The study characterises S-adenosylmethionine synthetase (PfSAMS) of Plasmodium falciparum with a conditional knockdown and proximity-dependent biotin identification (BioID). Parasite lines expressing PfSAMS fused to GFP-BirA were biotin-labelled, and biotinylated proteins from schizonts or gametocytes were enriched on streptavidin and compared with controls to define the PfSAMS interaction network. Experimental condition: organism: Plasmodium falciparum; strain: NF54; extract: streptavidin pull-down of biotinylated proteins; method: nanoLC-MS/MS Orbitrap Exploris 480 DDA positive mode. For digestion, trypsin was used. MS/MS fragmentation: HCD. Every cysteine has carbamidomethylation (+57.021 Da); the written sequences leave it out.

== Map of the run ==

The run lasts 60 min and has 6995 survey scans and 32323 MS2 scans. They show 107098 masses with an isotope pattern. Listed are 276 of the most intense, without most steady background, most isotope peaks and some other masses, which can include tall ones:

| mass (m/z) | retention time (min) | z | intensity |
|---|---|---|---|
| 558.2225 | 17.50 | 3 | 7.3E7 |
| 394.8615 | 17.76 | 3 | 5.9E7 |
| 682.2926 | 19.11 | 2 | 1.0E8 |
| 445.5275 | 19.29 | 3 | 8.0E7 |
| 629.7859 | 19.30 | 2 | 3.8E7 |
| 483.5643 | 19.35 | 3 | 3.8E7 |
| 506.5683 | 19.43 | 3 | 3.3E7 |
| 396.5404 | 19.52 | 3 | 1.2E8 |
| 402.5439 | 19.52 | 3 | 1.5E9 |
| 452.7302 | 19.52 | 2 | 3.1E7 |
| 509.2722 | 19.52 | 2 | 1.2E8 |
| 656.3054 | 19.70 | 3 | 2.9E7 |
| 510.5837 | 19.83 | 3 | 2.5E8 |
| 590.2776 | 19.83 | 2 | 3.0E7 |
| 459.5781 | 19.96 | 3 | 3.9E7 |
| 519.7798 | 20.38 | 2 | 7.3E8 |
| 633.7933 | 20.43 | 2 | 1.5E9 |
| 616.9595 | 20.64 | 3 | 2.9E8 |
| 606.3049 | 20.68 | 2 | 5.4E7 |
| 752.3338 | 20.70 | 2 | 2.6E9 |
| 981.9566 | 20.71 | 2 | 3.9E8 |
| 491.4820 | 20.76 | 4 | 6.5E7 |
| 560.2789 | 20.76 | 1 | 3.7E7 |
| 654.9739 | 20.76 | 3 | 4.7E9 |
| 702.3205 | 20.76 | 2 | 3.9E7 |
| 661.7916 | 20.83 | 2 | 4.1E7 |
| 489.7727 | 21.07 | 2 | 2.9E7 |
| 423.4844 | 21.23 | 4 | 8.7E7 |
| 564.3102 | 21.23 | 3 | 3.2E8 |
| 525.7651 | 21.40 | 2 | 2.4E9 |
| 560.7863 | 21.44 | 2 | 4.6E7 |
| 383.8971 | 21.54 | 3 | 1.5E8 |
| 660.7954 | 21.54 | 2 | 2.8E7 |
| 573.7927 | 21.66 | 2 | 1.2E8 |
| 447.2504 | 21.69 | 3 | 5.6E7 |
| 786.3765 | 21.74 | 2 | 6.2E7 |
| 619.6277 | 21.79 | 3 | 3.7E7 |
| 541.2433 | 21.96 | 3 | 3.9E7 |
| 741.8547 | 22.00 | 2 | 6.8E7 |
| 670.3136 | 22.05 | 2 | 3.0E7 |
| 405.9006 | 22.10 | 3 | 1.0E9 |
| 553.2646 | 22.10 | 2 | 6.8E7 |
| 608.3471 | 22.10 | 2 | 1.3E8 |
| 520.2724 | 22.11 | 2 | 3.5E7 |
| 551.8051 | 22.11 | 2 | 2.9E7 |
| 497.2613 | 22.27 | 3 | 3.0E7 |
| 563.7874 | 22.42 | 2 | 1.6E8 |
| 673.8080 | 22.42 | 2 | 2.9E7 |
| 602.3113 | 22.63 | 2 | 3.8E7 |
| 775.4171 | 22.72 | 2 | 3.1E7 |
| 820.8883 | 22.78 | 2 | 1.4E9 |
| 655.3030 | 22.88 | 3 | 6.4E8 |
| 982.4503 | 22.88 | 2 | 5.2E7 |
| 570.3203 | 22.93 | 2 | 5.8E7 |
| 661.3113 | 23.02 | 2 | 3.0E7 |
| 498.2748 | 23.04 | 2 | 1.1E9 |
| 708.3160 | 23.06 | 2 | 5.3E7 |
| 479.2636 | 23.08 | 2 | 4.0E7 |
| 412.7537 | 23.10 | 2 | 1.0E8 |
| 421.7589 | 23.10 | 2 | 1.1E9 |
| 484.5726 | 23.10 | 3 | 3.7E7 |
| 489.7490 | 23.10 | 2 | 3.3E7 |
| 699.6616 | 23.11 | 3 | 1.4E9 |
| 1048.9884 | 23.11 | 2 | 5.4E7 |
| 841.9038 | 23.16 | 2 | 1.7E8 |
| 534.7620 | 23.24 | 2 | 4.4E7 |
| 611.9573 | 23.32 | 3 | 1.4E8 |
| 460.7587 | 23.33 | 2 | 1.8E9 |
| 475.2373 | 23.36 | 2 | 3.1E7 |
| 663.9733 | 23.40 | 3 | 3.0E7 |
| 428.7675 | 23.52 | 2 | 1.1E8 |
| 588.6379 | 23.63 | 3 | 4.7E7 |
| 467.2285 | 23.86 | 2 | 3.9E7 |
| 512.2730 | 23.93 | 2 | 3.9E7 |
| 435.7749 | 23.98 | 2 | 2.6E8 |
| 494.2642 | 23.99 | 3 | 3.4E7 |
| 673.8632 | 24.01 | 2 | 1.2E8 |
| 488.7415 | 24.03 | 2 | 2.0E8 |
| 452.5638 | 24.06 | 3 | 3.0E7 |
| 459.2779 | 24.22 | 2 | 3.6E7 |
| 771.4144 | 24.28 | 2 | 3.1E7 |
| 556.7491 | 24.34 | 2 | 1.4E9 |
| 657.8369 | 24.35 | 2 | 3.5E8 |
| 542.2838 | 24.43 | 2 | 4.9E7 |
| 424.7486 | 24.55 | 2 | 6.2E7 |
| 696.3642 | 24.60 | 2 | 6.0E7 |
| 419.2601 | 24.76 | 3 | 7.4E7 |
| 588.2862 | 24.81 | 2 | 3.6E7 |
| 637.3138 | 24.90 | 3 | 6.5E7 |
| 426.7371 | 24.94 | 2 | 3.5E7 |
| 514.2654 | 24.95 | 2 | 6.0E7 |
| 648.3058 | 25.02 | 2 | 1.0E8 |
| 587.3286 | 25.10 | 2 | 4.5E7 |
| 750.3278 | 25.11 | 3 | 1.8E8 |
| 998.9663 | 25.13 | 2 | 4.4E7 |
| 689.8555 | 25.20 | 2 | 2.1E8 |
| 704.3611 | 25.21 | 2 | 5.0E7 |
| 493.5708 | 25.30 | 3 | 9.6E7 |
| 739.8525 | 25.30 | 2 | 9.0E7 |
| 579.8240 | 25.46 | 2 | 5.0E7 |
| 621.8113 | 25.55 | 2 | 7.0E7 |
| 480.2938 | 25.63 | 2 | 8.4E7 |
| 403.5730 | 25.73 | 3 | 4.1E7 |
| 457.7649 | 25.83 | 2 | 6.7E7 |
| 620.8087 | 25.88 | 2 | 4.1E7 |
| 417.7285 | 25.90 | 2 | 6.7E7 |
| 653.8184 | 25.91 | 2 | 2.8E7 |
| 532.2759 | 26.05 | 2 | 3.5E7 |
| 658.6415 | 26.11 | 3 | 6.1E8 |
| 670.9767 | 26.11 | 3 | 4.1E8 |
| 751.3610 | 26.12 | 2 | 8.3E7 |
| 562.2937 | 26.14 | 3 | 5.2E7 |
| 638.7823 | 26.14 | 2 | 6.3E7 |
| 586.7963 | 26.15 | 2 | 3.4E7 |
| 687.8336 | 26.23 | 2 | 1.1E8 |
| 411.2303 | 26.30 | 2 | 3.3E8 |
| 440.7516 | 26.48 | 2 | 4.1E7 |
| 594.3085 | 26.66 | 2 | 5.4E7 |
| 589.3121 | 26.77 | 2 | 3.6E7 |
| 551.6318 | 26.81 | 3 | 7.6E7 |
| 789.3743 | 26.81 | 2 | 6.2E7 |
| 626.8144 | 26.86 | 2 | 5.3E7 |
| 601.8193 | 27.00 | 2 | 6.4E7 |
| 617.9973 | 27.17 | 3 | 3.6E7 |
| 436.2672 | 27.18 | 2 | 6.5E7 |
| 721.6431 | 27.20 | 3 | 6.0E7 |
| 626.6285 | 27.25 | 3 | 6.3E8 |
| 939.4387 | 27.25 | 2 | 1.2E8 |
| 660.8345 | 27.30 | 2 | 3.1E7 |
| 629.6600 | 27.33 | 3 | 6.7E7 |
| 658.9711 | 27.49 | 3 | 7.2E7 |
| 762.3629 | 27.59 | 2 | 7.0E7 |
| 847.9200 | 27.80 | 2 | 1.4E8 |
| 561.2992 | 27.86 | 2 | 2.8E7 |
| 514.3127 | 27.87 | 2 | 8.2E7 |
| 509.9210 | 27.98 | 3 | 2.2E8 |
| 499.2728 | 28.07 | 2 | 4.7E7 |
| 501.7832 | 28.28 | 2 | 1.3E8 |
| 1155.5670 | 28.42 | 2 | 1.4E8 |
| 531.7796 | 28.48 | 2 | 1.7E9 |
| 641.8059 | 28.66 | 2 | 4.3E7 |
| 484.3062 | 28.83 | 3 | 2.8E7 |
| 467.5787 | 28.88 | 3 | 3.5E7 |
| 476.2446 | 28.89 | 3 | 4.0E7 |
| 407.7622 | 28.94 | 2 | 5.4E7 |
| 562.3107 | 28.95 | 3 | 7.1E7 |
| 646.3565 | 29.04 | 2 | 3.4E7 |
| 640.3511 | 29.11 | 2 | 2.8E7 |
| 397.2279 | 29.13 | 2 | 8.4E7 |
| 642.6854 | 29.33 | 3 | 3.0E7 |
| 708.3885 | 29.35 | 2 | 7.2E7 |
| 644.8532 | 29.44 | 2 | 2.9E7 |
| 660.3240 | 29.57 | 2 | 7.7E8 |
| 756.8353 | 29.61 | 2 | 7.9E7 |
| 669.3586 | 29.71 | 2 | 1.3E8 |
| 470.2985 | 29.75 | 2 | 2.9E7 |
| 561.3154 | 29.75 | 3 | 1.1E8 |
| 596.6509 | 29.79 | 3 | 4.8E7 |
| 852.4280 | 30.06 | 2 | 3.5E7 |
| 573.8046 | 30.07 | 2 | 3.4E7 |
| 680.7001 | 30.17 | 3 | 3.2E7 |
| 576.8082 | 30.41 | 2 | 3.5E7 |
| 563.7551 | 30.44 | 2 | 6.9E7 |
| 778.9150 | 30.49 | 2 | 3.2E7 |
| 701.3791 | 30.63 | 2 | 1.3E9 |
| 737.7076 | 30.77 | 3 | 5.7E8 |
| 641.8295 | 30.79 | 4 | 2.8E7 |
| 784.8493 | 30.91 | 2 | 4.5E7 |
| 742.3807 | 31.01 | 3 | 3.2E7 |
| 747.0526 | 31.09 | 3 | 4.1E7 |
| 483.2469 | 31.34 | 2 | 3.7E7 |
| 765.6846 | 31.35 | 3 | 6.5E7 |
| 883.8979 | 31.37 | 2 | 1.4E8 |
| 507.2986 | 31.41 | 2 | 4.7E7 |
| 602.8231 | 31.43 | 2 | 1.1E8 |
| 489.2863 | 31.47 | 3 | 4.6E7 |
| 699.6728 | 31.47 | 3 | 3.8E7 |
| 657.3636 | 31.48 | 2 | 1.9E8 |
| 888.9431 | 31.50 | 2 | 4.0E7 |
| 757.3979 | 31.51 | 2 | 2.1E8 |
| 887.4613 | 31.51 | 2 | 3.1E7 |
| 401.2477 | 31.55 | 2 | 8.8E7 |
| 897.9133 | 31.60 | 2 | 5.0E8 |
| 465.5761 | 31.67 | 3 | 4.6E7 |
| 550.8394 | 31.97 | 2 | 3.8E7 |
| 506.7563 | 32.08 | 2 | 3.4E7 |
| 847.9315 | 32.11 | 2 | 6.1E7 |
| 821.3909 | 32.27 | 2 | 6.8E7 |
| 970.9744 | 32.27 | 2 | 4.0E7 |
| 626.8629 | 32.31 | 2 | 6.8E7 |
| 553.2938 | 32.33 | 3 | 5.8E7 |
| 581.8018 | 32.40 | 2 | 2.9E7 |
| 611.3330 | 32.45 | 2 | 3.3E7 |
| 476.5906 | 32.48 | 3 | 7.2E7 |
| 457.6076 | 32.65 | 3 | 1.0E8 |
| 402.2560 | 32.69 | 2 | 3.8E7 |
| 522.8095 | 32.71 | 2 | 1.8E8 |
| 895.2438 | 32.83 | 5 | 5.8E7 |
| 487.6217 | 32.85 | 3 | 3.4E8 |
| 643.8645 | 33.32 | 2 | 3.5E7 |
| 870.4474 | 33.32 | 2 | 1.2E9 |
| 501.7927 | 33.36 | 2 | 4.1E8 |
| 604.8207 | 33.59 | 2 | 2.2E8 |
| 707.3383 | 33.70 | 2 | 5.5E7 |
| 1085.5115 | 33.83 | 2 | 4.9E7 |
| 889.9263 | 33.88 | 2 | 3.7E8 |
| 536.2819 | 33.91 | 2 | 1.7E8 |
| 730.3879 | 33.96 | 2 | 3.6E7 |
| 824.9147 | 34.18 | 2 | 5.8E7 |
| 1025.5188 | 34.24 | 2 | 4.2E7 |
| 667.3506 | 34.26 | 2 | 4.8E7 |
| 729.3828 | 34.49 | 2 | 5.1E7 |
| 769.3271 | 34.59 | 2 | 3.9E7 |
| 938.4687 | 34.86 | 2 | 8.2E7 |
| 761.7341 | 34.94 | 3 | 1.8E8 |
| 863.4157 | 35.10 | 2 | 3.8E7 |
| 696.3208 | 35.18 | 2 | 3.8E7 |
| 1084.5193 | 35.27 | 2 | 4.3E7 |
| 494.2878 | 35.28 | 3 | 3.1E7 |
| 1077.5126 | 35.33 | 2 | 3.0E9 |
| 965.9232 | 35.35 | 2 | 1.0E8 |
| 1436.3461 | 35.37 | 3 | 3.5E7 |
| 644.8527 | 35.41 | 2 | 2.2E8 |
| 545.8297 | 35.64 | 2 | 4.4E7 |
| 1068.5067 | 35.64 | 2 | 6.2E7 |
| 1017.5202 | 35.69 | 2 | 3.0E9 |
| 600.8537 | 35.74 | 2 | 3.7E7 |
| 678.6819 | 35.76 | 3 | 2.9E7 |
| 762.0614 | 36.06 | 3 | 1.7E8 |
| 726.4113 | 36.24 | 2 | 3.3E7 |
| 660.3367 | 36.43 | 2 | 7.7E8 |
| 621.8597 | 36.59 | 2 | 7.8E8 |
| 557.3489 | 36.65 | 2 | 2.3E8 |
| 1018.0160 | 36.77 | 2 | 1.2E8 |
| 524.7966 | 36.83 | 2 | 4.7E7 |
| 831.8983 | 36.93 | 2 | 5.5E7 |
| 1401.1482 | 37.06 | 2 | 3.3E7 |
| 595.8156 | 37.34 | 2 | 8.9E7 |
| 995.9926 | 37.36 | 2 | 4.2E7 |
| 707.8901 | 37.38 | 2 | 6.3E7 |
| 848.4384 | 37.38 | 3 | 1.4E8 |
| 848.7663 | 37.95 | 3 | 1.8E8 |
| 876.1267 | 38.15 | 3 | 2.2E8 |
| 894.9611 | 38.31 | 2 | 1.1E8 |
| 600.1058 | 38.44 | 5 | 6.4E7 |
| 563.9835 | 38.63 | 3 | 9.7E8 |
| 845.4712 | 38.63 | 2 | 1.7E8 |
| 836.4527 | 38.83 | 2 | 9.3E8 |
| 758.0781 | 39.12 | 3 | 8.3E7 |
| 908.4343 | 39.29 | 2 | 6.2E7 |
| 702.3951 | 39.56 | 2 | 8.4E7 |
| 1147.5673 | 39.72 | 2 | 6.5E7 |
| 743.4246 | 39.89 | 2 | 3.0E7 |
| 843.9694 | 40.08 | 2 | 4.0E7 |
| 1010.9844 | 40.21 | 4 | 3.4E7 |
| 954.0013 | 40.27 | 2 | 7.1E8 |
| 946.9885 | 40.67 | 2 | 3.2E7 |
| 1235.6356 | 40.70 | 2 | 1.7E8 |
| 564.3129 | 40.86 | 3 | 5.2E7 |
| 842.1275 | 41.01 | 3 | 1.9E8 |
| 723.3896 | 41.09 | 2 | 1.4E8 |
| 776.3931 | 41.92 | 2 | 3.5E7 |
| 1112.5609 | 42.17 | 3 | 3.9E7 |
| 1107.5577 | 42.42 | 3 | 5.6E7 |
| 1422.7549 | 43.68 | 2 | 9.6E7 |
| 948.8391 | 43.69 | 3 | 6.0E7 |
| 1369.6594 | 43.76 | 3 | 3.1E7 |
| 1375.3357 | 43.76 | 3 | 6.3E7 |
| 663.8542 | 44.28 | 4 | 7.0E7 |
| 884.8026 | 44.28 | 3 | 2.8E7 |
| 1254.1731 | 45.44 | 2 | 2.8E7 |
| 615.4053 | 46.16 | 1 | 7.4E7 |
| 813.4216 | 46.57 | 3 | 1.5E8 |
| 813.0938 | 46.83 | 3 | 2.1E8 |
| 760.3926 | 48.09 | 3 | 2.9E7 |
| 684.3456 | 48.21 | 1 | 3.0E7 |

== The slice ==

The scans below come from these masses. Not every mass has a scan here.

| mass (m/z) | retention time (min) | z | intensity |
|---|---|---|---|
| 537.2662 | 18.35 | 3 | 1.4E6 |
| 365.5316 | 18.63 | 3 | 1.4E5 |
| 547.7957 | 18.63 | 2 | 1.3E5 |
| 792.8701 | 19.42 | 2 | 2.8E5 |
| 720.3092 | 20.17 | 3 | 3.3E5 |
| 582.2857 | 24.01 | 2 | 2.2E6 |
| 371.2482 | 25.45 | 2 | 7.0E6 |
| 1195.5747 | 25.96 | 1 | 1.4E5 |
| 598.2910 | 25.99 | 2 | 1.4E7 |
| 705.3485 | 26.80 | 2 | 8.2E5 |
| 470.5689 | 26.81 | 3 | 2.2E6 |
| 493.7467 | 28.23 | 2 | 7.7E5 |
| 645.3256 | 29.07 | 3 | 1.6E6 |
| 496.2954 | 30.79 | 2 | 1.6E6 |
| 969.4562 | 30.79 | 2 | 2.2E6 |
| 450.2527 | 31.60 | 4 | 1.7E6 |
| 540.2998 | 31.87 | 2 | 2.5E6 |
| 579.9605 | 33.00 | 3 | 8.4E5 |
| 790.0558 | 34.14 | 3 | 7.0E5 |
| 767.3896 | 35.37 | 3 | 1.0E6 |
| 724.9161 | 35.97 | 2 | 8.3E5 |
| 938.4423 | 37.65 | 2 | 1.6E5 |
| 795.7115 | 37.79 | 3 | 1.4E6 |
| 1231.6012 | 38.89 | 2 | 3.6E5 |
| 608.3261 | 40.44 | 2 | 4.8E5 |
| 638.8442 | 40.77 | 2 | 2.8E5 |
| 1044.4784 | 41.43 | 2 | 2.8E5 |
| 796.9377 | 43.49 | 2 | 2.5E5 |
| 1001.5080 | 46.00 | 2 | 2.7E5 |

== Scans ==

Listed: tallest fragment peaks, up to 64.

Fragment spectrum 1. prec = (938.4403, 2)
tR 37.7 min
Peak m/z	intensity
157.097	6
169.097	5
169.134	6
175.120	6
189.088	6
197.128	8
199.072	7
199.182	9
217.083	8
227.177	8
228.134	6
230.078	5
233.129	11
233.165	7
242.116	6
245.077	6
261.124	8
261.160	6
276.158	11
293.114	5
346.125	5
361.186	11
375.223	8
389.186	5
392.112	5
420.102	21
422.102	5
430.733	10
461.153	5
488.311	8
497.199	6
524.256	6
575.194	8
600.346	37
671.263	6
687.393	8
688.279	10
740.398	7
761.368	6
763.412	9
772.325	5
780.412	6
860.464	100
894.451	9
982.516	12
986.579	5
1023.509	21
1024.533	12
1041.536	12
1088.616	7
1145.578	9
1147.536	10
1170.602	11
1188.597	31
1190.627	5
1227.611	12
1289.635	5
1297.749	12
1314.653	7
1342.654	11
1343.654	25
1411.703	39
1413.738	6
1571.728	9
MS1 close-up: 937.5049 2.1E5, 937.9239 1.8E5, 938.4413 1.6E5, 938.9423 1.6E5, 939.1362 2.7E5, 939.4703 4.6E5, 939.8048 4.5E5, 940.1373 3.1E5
Marked peaks: y2 276.158, y3 375.223, y4 488.311, y6 780.412, y7 894.451, y8 1041.536, y9 1188.597, b2 217.083, b3 346.125, b4 461.153, b5 575.194, b6 688.279, y8-H2O 1023.509, y9-H2O 1170.602, b2-H2O 199.072, b6-NH3 671.263, a2 189.088
Top hit: DTEDNIFFNYELVEK
Reliability: 99%
Looks chimeric with: LLQEGQALEYVCPSGFYPYPVQTR, charge 3, m/z 939.13; its peaks: y1 175.120, b2 227.177, y5 600.346, b7 740.398, y6 763.412, y7 860.464, b9 982.516, y10 1227.611, y11 1314.653, y12 1411.703, y13 1571.728

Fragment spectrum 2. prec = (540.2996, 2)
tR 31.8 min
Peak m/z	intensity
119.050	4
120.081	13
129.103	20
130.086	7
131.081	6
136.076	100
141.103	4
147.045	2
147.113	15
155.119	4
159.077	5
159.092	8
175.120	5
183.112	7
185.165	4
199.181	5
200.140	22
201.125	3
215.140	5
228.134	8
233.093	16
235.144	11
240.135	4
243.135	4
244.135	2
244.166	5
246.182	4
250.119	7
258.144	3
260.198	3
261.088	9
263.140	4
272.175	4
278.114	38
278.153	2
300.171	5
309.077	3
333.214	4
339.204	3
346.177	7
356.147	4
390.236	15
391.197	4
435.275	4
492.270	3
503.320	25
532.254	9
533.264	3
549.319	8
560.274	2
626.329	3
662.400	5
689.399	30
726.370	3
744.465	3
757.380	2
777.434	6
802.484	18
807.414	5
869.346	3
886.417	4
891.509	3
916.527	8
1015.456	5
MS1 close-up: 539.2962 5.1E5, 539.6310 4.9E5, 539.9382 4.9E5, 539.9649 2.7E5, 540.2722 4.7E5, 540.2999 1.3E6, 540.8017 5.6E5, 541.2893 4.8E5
Marked peaks: y1 147.113, y2 246.182, y3 333.214, y4 390.236, y5 503.320, y6 689.399, y7 802.484, y8 916.527, b2 278.114, b3 391.197, y1-H2O 129.103, y1-NH3 130.086, b2-NH3 261.088, a2 250.119, internal NI-CO 200.140, internal NI 228.134, internal LGS-H2O 240.135, internal LGS 258.144, internal IW-CO 272.175, internal IW 300.171, immonium Y 136.076, immonium W 159.092
Top hit: YNIWLGSVK
Reliability: 99%

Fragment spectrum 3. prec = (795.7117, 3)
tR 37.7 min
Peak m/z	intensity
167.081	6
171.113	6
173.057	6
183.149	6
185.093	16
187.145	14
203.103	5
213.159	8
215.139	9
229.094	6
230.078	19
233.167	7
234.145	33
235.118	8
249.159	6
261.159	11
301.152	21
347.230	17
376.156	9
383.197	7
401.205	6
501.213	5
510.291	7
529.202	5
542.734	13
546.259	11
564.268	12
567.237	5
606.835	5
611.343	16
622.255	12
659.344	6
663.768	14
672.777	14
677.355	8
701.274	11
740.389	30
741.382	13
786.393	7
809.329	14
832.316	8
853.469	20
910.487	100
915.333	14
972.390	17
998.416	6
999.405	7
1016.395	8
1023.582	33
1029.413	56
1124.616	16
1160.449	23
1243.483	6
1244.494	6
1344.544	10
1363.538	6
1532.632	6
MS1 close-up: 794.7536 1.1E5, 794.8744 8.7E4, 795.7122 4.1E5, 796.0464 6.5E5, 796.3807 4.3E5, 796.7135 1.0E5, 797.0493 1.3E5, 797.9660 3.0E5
Marked peaks: y2 234.145, y3 347.230, y4 510.291, y5 611.343, y6 740.389, y7 853.469, y8 910.487, y9 1023.582, y10 1124.616, b2 173.057, b3 230.078, b8 809.329, b9 972.390, b10 1029.413, b11 1160.449, b15 1532.632, b12-H2O 1243.483, b12-NH3 1244.494, b12-H2O++ 622.255, b13-H2O 1344.544, b13-H2O++ 672.777, internal LG 171.113, internal TT-H2O 185.093, internal TL-CO 187.145, internal TT 203.103, internal TL 215.139, internal PH 235.118, internal GIET 401.205, internal PHDMYG 701.274
Top hit: N[Deamidated]GGVPHDMYGMTTLGIETYISK
Reliability: 98%

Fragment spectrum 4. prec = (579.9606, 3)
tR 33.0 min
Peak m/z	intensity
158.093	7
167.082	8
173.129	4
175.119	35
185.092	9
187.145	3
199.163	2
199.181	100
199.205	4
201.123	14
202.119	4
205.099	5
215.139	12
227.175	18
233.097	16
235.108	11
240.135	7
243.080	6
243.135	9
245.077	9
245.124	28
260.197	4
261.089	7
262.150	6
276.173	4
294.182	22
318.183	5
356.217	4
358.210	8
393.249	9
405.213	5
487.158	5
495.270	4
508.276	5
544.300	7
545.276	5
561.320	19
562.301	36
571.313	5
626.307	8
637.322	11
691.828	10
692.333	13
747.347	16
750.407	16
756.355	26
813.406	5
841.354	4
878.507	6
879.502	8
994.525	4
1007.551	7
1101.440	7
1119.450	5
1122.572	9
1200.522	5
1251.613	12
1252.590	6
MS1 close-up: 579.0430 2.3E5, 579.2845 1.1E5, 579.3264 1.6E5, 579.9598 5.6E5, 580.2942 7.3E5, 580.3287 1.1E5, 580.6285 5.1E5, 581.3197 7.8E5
Marked peaks: y2 294.182, y3 393.249, y4 508.276, y5 637.322, y6 750.407, y7 878.507, y8 1007.551, y9 1122.572, y10 1251.613, y10++ 626.307, y11++ 691.828, y12++ 756.355, b2 227.175, b3 356.217, y2-H2O 276.173, y8-H2O++ 495.270, y12-H2O++ 747.347, a2 199.181, internal IE-CO 215.139, internal EM-CO 233.097, internal EM-H2O 243.080, internal IE 243.135, internal ED 245.077, internal EM 261.089, y11++ M+1 692.333
Top hit: LIEMEDEKLEDVFK
Reliability: 99%

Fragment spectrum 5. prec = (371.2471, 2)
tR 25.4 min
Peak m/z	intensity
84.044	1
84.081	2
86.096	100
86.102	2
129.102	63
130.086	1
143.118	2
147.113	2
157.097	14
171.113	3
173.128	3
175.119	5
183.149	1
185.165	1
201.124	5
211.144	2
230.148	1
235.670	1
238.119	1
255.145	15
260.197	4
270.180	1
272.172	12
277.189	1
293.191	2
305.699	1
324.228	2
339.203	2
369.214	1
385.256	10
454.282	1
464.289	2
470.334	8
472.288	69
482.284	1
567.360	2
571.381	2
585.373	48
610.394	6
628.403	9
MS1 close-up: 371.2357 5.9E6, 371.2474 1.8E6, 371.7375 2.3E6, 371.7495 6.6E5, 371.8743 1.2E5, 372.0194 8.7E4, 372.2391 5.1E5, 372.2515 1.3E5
Marked peaks: y1 147.113, y2 260.197, y4 470.334, y4++ 235.670, y5 571.381, y6 628.403, b2 171.113, b4 369.214, y1-H2O 129.102, y1-NH3 130.086, y5-H2O++ 277.189, y6-H2O 610.394, y6-H2O++ 305.699, b5-H2O 464.289, a2 143.118, internal PLL 324.228, immonium K-NH3 84.081, immonium L/I 86.096
Top hit: LGTPLLK
Reliability: 99%

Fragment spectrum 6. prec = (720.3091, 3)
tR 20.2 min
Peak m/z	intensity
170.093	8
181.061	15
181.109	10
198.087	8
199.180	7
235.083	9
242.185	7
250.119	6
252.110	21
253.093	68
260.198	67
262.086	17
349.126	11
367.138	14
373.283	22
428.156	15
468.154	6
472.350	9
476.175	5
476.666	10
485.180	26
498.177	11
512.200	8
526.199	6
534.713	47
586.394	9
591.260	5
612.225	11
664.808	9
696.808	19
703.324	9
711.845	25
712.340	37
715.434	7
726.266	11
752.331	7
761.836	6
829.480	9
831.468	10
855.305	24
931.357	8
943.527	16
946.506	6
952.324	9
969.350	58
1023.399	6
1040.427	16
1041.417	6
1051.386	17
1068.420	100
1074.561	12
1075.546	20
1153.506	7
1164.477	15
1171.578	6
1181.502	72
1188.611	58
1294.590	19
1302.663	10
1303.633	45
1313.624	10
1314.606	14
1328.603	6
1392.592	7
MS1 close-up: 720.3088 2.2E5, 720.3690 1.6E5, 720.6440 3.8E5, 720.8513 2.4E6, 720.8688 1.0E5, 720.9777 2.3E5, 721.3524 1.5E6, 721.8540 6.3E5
Marked peaks: y11 1392.592, y11++ 696.808, b2 262.086, y11-CH4SO 1328.603, y11-CH4SO++ 664.808, y12-H2O++ 752.331, b2-CH4SO 198.087
Top hit: NM[Oxidation]NYVEPTYEQHDDIM[Oxidation]K
Reliability: 60%
Looks chimeric with: HDNMNNENVIIK, charge 2, m/z 720.85; its peaks: b2 253.093, y2 260.198, b3 367.138, y3 373.283, y4 472.350, b4 498.177, y5 586.394, y6 715.434, b6 726.266, y7 829.480, b7 855.305, y8 943.527, b8 969.350, b9 1068.420, y9 1074.561, b10 1181.502, y10 1188.611, b11 1294.590, y11 1303.633

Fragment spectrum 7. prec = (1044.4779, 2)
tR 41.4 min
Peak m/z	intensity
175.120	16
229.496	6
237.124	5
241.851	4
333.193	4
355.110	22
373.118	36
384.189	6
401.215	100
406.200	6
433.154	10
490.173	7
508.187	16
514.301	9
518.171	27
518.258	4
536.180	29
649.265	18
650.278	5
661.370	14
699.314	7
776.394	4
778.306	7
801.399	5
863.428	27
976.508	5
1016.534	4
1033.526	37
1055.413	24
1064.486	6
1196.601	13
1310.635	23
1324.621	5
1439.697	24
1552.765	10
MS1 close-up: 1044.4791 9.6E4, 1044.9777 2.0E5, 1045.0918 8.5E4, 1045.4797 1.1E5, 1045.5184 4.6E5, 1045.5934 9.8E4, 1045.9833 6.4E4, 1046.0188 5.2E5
Marked peaks: y1 175.120, y3 401.215, y4 514.301, y5 661.370, y6 776.394, y7 863.428, y8 976.508, y9 1033.526, y10 1196.601, y11 1310.635, y12 1439.697, y13 1552.765, b3 373.118, b4 536.180, b5 649.265, b6 778.306, b8 1055.413, y3-NH3 384.189, b3-H2O 355.110, b4-H2O 518.171, a4 508.187, internal YLE 406.200
Top hit: CQ[Ammonia-loss]TYLENYGISDFIPER
Reliability: 75%

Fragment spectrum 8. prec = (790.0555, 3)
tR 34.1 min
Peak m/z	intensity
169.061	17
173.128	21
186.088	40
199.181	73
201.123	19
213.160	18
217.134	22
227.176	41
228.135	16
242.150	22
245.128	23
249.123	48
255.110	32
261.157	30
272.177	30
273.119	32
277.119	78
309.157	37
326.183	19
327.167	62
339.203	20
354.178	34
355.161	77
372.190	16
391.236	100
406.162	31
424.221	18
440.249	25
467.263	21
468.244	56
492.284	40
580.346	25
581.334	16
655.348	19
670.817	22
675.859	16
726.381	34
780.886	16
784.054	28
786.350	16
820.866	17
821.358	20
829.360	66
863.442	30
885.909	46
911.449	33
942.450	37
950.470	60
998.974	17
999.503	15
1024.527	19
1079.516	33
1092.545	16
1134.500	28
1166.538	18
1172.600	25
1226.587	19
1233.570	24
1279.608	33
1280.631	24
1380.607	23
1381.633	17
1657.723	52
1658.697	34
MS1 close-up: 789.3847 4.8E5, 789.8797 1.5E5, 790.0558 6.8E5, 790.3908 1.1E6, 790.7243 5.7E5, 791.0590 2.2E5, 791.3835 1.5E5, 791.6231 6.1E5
Marked peaks: y3 391.236, y4 492.284, y5 655.348, y6 726.381, y7 863.442, y8 950.470, y9 1079.516, y10 1226.587, y11++ 670.817, y14 1657.723, y14++ 829.360, y15++ 885.909, y16++ 942.450, y17++ 998.974, b2 186.088, b3 273.119, b4 372.190, b2-NH3 169.061, b3-H2O 255.110, b4-H2O 354.178, b4-NH3 355.161, b5-H2O 467.263, b5-NH3 468.244, b6-H2O 580.346, b6-NH3 581.334, a3 245.128, precursor-H2O+++ 784.054, internal IS-CO 173.128, internal IL-CO 199.181, internal IS 201.123, internal VI 213.160, internal IL 227.176, internal FE-CO 249.123, internal FE 277.119
Top hit: QGSVILISDDNFESHAYTPFK
Reliability: 99%

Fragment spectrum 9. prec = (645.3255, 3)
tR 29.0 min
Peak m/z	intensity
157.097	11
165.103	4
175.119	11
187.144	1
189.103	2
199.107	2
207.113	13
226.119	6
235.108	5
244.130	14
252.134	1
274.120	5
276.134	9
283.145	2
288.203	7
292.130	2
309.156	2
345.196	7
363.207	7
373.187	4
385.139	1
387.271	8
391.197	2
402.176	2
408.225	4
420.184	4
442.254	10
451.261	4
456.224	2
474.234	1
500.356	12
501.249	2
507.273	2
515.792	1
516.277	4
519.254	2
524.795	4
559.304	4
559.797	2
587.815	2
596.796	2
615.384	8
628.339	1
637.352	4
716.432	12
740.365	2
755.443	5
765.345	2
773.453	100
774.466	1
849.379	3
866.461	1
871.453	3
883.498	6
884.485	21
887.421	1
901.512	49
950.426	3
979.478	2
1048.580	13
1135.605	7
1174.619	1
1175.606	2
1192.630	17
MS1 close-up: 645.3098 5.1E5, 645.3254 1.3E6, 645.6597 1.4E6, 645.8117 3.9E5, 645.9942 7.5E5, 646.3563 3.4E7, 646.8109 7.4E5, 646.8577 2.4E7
Marked peaks: y7 849.379, y8 950.426, b2 244.130, b8 871.453, b2-H2O 226.119, b3-H2O 283.145, b7-H2O 740.365
Top hit: KDGNELTLLTCDNAEIK
Reliability: 90%

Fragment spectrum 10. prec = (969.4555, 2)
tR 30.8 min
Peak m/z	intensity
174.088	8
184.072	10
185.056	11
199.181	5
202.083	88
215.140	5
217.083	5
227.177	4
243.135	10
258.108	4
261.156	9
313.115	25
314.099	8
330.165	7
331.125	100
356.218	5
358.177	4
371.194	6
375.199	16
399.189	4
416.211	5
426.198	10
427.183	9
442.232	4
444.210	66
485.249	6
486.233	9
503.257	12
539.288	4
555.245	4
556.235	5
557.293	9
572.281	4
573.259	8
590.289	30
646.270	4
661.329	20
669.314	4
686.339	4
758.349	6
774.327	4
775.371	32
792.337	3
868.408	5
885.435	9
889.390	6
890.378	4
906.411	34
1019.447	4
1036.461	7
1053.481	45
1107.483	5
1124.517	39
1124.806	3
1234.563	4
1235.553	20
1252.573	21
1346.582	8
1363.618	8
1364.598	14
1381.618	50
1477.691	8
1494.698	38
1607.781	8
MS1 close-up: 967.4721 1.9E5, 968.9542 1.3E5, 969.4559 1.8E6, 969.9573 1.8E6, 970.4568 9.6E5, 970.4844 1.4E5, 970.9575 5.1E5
Marked peaks: y2 261.156, y3 375.199, y4 503.257, y5 590.289, y6 661.329, y7 775.371, y8 906.411, y9 1053.481, y10 1124.517, y11 1252.573, y12 1381.618, y13 1494.698, y14 1607.781, b2 202.083, b3 331.125, b4 444.210, b5 557.293, b6 686.339, b8 885.435, y4-H2O 485.249, y4-NH3 486.233, y5-H2O 572.281, y5-NH3 573.259, y7-NH3 758.349, y8-NH3 889.390, y9-NH3 1036.461, y10-NH3 1107.483, y11-H2O 1234.563, y11-NH3 1235.553, y12-H2O 1363.618, y12-NH3 1364.598, b2-H2O 184.072, b2-NH3 185.056, b3-H2O 313.115, b3-NH3 314.099, b4-H2O 426.198, b4-NH3 427.183, b5-H2O 539.288, b6-NH3 669.314, b8-NH3 868.408, a2 174.088, internal II-CO 199.181, internal EI-CO 215.140, internal SE 217.083, internal II 227.177, internal EI 243.135, internal EQ 258.108, internal SEI 330.165, internal EII 356.218, internal IEQ 371.194, internal IEQA 442.232
Top hit: NSEIIEQAFMNASQNNK
Reliability: 99%

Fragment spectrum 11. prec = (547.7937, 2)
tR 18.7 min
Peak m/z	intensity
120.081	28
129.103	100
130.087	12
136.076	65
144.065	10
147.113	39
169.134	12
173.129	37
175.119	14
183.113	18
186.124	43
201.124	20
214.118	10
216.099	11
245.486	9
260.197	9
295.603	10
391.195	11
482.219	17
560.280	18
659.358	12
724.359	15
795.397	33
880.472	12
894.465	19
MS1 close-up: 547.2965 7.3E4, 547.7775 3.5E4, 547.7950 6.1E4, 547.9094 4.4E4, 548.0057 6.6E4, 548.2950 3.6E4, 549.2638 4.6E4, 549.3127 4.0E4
Marked peaks: y1 175.119, y3 482.219, y5 724.359, y6 795.397, y7 894.465, b2 201.124, b2-H2O 183.113, a2 173.129, immonium F 120.081
Top hit: SLVANKFCR
Reliability: 99%

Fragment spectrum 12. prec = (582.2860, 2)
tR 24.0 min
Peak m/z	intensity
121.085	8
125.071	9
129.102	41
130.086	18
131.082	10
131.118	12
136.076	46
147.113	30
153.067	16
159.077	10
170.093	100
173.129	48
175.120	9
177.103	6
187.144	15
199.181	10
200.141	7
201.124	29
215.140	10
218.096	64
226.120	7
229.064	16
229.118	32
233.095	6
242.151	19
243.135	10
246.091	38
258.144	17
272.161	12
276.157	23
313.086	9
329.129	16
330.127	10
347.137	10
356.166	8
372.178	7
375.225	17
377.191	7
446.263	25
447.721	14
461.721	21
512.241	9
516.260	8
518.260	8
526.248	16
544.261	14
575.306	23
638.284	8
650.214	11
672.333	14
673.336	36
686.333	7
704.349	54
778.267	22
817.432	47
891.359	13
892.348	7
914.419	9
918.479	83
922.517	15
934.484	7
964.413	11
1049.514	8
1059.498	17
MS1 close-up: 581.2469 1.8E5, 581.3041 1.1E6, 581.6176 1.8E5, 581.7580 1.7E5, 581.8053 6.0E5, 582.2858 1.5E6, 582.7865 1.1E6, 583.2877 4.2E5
Marked peaks: y1 147.113, y2 276.157, y3 375.225, y4 446.263, y5 575.306, y6 704.349, y7 817.432, y8 918.479, y9 1049.514, b2 246.091, b3 347.137, y1-H2O 129.102, y1-NH3 130.086, y2-H2O 258.144, y6-H2O 686.333, y9-H2O++ 516.260, b2-NH3 229.064, b3-H2O 329.129, a2 218.096, internal LEE 372.178
Top hit: NMTLEEAVEK
Reliability: 99%

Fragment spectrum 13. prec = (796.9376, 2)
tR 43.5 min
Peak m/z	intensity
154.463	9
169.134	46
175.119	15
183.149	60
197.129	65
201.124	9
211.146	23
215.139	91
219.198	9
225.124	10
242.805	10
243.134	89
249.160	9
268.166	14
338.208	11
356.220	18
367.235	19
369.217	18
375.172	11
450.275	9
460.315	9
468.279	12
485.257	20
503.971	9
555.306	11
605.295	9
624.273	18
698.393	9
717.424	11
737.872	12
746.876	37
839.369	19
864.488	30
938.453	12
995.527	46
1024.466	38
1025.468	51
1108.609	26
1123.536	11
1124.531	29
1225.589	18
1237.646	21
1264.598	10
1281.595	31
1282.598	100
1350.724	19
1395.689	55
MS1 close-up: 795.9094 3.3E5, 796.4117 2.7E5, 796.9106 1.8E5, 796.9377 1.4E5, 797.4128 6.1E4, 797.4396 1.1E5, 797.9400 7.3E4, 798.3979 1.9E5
Marked peaks: y4 460.315, y6 717.424, y7 864.488, y8 995.527, y9 1108.609, y10 1237.646, y11 1350.724, b2 243.134, b3 356.220, b4 485.257, b2-H2O 225.124, b3-H2O 338.208, a2 215.139
Top hit: EIIEIMFQESLLK
Reliability: 99%

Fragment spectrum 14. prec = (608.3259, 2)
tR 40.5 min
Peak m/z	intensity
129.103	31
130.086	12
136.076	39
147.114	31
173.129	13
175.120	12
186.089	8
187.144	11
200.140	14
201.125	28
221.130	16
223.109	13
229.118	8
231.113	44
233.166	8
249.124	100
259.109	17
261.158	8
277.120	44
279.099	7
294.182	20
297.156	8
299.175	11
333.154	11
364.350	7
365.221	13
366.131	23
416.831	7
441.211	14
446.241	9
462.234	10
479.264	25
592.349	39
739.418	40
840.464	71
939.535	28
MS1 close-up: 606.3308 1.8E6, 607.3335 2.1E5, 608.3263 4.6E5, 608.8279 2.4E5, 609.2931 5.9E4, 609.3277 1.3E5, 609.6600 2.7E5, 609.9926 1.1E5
Marked peaks: y1 147.114, y2 294.182, y3 365.221, y4 479.264, y5 592.349, y6 739.418, y7 840.464, y8 939.535, b2 277.120, y1-H2O 129.103, y1-NH3 130.086, y4-NH3 462.234, b2-H2O 259.109, a2 249.124, internal VT-CO 173.129, internal NA 186.089, internal VT 201.125, internal LNA 299.175, internal FLNA 446.241
Top hit: EFVTFLNAFK
Reliability: 99%

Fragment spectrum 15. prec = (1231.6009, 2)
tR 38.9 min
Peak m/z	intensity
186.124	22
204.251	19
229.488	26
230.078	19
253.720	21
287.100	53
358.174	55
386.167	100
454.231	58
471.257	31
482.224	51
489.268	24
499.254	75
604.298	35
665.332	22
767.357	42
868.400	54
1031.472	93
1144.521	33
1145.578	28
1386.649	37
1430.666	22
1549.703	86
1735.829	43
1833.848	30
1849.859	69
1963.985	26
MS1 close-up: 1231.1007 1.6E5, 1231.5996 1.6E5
Marked peaks: y4 489.268, y5 604.298, y6 767.357, y7 868.400, y8 1031.472, y11 1386.649, y12 1549.703, y14 1735.829, y15 1849.859, b3 287.100, b4 386.167, b5 499.254, y4-H2O 471.257, b5-NH3 482.224, a4 358.174, internal DN 230.078
Top hit: GDNVLINSVYNQIYTYDNEVK with an M+1 precursor
Reliability: 99%

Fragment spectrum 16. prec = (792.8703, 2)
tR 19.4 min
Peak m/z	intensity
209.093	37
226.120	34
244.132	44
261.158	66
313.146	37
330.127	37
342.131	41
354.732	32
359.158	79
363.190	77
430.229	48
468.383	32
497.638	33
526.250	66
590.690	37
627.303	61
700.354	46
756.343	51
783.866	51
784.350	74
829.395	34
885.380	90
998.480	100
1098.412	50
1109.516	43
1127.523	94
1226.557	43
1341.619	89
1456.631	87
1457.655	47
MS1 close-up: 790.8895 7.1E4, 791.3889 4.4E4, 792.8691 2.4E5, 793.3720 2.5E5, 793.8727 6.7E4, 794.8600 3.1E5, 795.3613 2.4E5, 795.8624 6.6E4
Marked peaks: y3 363.190, y4 526.250, y5 627.303, y6 756.343, y7 885.380, y8 998.480, y9 1127.523, y10 1226.557, y11 1341.619, y12 1456.631, b2 244.132, b3 359.158, b6 700.354, b7 829.395, y9-H2O 1109.516, b2-H2O 226.120, b3-NH3 342.131, precursor-H2O++ 783.866, precursor-NH3++ 784.350
Top hit: KDDVEIEETYSEK
Reliability: 99%

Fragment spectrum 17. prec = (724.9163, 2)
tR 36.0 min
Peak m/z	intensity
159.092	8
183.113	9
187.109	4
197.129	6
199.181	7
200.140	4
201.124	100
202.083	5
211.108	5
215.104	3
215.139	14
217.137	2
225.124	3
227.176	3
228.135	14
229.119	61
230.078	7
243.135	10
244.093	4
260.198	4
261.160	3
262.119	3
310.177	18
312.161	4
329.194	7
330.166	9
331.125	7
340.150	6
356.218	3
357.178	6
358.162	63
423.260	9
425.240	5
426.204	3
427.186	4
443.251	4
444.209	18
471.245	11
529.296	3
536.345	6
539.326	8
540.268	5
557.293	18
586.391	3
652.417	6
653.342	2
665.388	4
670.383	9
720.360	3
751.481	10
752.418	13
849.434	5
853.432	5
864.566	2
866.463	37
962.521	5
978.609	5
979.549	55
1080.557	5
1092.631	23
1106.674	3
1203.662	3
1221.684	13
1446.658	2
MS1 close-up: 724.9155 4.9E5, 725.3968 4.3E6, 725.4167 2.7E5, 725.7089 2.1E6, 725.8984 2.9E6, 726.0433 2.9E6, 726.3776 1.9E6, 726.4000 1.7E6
Marked peaks: y3 329.194, y5 539.326, y6 652.417, y7 751.481, y8 864.566, y9 978.609, y10 1106.674, b2 230.078, y3-NH3 312.161, a2 202.083
Top hit: DNIQNIVLPIPGR
Reliability: 90%
Looks chimeric with: DLEIINSELIYK, charge 2, m/z 725.40; its peaks: b2 229.119, y2 310.177, b3 358.162, y3 423.260, b4 471.245, y4 536.345, y5 665.388, y6 752.418, y7 866.463, y8 979.549, y9 1092.631

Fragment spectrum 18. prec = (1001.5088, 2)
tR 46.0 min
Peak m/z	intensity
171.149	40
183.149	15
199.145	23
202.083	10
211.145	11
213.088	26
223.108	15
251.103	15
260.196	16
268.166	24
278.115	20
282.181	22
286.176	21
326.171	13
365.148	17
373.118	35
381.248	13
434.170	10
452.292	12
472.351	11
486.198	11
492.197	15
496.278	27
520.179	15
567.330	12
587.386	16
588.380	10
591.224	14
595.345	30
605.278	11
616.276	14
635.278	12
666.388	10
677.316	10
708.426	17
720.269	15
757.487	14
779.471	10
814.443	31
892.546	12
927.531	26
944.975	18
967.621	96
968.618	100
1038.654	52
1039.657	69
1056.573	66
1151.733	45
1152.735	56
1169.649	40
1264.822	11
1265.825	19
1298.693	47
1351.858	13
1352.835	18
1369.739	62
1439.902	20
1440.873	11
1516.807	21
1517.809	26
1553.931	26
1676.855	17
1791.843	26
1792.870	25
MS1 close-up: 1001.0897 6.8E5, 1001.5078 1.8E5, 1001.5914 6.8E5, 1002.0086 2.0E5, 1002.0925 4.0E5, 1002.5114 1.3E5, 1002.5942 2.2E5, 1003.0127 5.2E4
Marked peaks: y6 814.443, y7 927.531, y8 1056.573, y9 1169.649, y10 1298.693, y11 1369.739, y12 1516.807, y13 1676.855, y14 1791.843, y15++ 944.975, b2 211.145, b3 326.171, b4 486.198, a2 183.149, internal PDC 373.118, internal PDCFA 591.224, internal PDCFAE 720.269, y12 M+1 1517.809
Top hit: LPDCFAEIEISYYLLR
Reliability: 99%
Looks chimeric with: VVSYNSSLLAPIAVDVILK, charge 2, m/z 1001.09; its peaks: b2 199.145, y2 260.196, b3 286.176, y4 472.351, y7 757.487, y9 967.621, y10 1038.654, y11 1151.733, y12 1264.822, y13 1351.858

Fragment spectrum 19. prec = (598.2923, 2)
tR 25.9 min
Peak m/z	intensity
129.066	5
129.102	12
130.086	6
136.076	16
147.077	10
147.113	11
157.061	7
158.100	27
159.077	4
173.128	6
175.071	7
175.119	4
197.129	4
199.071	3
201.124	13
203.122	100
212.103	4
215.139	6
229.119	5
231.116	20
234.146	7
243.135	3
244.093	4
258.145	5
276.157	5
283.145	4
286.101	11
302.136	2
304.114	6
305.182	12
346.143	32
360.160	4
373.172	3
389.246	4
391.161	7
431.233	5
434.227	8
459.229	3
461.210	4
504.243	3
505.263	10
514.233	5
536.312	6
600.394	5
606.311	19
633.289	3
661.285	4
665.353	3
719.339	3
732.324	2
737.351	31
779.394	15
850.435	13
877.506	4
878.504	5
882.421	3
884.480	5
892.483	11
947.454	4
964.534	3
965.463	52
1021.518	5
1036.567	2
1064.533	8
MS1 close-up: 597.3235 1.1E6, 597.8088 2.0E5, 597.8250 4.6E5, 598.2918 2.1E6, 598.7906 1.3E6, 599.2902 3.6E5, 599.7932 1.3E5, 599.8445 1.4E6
Marked peaks: y1 147.113, y2 234.146, y3 305.182, y4 434.227, y5 505.263, y6 606.311, y7 737.351, y8 850.435, y9 965.463, y10 1064.533, b2 231.116, b3 346.143, b4 459.229, y1-H2O 129.102, y1-NH3 130.086, y7-H2O 719.339, y9-H2O 947.454, a2 203.122, a4 431.233, internal AS 159.077, internal DI-CO 201.124, internal DI 229.119, internal TAE 302.136, internal DIM 360.160, internal TAEA 373.172, internal DIMT 461.210
Top hit: MVDIMTAEASK
Reliability: 99%

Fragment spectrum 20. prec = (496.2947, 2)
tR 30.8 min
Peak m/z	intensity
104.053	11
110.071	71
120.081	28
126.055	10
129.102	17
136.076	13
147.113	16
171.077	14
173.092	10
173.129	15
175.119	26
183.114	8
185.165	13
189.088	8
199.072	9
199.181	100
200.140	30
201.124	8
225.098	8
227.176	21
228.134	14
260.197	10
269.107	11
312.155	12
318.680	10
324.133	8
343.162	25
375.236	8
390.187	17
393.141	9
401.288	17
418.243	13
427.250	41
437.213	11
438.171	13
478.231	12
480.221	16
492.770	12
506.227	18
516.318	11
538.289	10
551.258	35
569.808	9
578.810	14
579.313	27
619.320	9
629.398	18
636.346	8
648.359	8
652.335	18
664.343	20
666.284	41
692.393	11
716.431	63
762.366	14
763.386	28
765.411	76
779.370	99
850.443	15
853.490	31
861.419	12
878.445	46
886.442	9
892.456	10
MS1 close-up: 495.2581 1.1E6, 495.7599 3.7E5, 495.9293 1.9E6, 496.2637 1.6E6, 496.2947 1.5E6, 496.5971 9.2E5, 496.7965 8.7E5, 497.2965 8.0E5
Marked peaks: y1 147.113, y2 260.197, y4 538.289, y5 652.335, y6 765.411, b2 227.176, y1-H2O 129.102, a2 199.181, immonium Y 136.076
Top hit: LILNDYIK
Reliability: 80%
Looks chimeric with: ESLATMHSLDIIR, charge 3, m/z 495.93; its peaks: y1 175.119, y3 401.288, y4 516.318, y5 629.398, y6 716.431, y7 853.490

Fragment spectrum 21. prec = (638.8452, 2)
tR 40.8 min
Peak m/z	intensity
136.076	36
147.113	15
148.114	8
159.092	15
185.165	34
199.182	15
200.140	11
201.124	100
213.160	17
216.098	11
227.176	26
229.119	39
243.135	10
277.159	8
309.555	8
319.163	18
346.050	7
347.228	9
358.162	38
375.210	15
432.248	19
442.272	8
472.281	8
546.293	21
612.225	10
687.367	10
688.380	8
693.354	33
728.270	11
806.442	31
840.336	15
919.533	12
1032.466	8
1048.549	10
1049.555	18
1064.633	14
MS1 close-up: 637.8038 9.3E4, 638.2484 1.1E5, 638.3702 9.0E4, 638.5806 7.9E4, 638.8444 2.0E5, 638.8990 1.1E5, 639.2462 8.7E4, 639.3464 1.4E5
Marked peaks: y1 147.113, y3 319.163, y4 432.248, y5 546.293, y6 693.354, y7 806.442, y8 919.533, b2 229.119, b3 358.162, a2 201.124, internal LL-CO 199.182, internal LL 227.176, internal LE 243.135
Top hit: DLELLFNIGDK
Reliability: 99%

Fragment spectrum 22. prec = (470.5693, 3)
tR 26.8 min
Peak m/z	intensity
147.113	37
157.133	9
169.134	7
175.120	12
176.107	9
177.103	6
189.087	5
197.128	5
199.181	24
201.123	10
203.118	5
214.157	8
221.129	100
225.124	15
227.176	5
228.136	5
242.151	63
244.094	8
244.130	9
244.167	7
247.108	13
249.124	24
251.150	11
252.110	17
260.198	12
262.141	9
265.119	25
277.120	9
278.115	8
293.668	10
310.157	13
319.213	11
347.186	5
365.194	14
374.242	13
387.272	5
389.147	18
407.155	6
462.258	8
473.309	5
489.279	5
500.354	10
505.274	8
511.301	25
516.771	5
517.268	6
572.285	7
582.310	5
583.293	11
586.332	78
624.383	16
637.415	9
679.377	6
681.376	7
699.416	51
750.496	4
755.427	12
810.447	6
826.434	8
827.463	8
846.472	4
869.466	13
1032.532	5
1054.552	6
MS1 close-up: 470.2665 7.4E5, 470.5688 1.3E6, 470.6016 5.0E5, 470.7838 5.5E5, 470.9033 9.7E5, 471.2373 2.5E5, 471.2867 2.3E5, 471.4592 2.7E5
Marked peaks: y1 147.113, y2 260.198, y3 374.242, y4 511.301, y5 624.383, y6 755.427, y7 869.466, y8 1032.532, y8++ 516.771, b2 249.124, y9-H2O++ 572.285, a2 221.129, internal IHN 365.194, internal EYN-H2O 389.147, internal EYN 407.155, y8++ M+1 517.268
Top hit: TFEYNMIHNIK
Reliability: 99%

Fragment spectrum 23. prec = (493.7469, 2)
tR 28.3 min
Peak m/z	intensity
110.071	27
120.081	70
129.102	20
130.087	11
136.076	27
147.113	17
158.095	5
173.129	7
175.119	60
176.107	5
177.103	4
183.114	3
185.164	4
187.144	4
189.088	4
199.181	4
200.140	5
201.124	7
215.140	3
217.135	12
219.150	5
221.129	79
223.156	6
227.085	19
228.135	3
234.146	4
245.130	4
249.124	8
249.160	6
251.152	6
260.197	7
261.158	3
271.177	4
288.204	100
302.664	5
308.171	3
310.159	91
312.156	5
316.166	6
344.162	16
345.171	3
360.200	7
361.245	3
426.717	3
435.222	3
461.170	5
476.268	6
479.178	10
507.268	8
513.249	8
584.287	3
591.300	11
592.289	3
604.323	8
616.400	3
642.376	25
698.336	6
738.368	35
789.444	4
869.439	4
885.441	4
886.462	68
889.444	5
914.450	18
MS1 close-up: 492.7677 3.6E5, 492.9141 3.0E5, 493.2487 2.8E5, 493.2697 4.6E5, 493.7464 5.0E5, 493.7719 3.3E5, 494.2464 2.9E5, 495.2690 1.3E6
Marked peaks: y1 147.113, y2 260.197, y3 361.245, y4 476.268, y5 591.300, y6 738.368, y7 885.441, b2 249.124, y1-H2O 129.102, y1-NH3 130.087, a2 221.129, internal FDDT 479.178, immonium F 120.081
Top hit: TFFDDTIK
Reliability: 99%

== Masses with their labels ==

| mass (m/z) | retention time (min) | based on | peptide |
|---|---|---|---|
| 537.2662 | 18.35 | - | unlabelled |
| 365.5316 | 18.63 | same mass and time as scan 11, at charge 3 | SLVANKFCR |
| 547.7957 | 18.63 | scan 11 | SLVANKFCR |
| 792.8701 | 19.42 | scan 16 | KDDVEIEETYSEK |
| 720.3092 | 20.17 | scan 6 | NM[Oxidation]NYVEPTYEQHDDIM[Oxidation]K (uncertain) |
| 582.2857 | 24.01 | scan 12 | NMTLEEAVEK |
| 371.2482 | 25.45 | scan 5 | LGTPLLK |
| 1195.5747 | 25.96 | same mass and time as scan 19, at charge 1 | MVDIMTAEASK |
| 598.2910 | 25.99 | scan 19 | MVDIMTAEASK |
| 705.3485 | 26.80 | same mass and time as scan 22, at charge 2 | TFEYNMIHNIK |
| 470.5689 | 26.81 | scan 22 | TFEYNMIHNIK |
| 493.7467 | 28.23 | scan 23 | TFFDDTIK |
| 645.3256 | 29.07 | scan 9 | KDGNELTLLTCDNAEIK |
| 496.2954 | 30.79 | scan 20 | LILNDYIK (uncertain) |
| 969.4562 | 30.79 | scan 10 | NSEIIEQAFMNASQNNK |
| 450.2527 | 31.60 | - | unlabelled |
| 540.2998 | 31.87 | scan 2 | YNIWLGSVK |
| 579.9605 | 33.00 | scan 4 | LIEMEDEKLEDVFK |
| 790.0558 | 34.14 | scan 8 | QGSVILISDDNFESHAYTPFK |
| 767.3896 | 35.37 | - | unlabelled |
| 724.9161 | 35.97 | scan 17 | DNIQNIVLPIPGR |
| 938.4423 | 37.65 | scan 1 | DTEDNIFFNYELVEK |
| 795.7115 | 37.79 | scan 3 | N[Deamidated]GGVPHDMYGMTTLGIETYISK |
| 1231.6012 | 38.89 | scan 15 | GDNVLINSVYNQIYTYDNEVK with an M+1 precursor |
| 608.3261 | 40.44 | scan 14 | EFVTFLNAFK |
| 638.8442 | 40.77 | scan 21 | DLELLFNIGDK |
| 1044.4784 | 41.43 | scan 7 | CQ[Ammonia-loss]TYLENYGISDFIPER (uncertain) |
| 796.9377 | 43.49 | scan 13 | EIIEIMFQESLLK |
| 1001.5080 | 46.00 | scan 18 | LPDCFAEIEISYYLLR |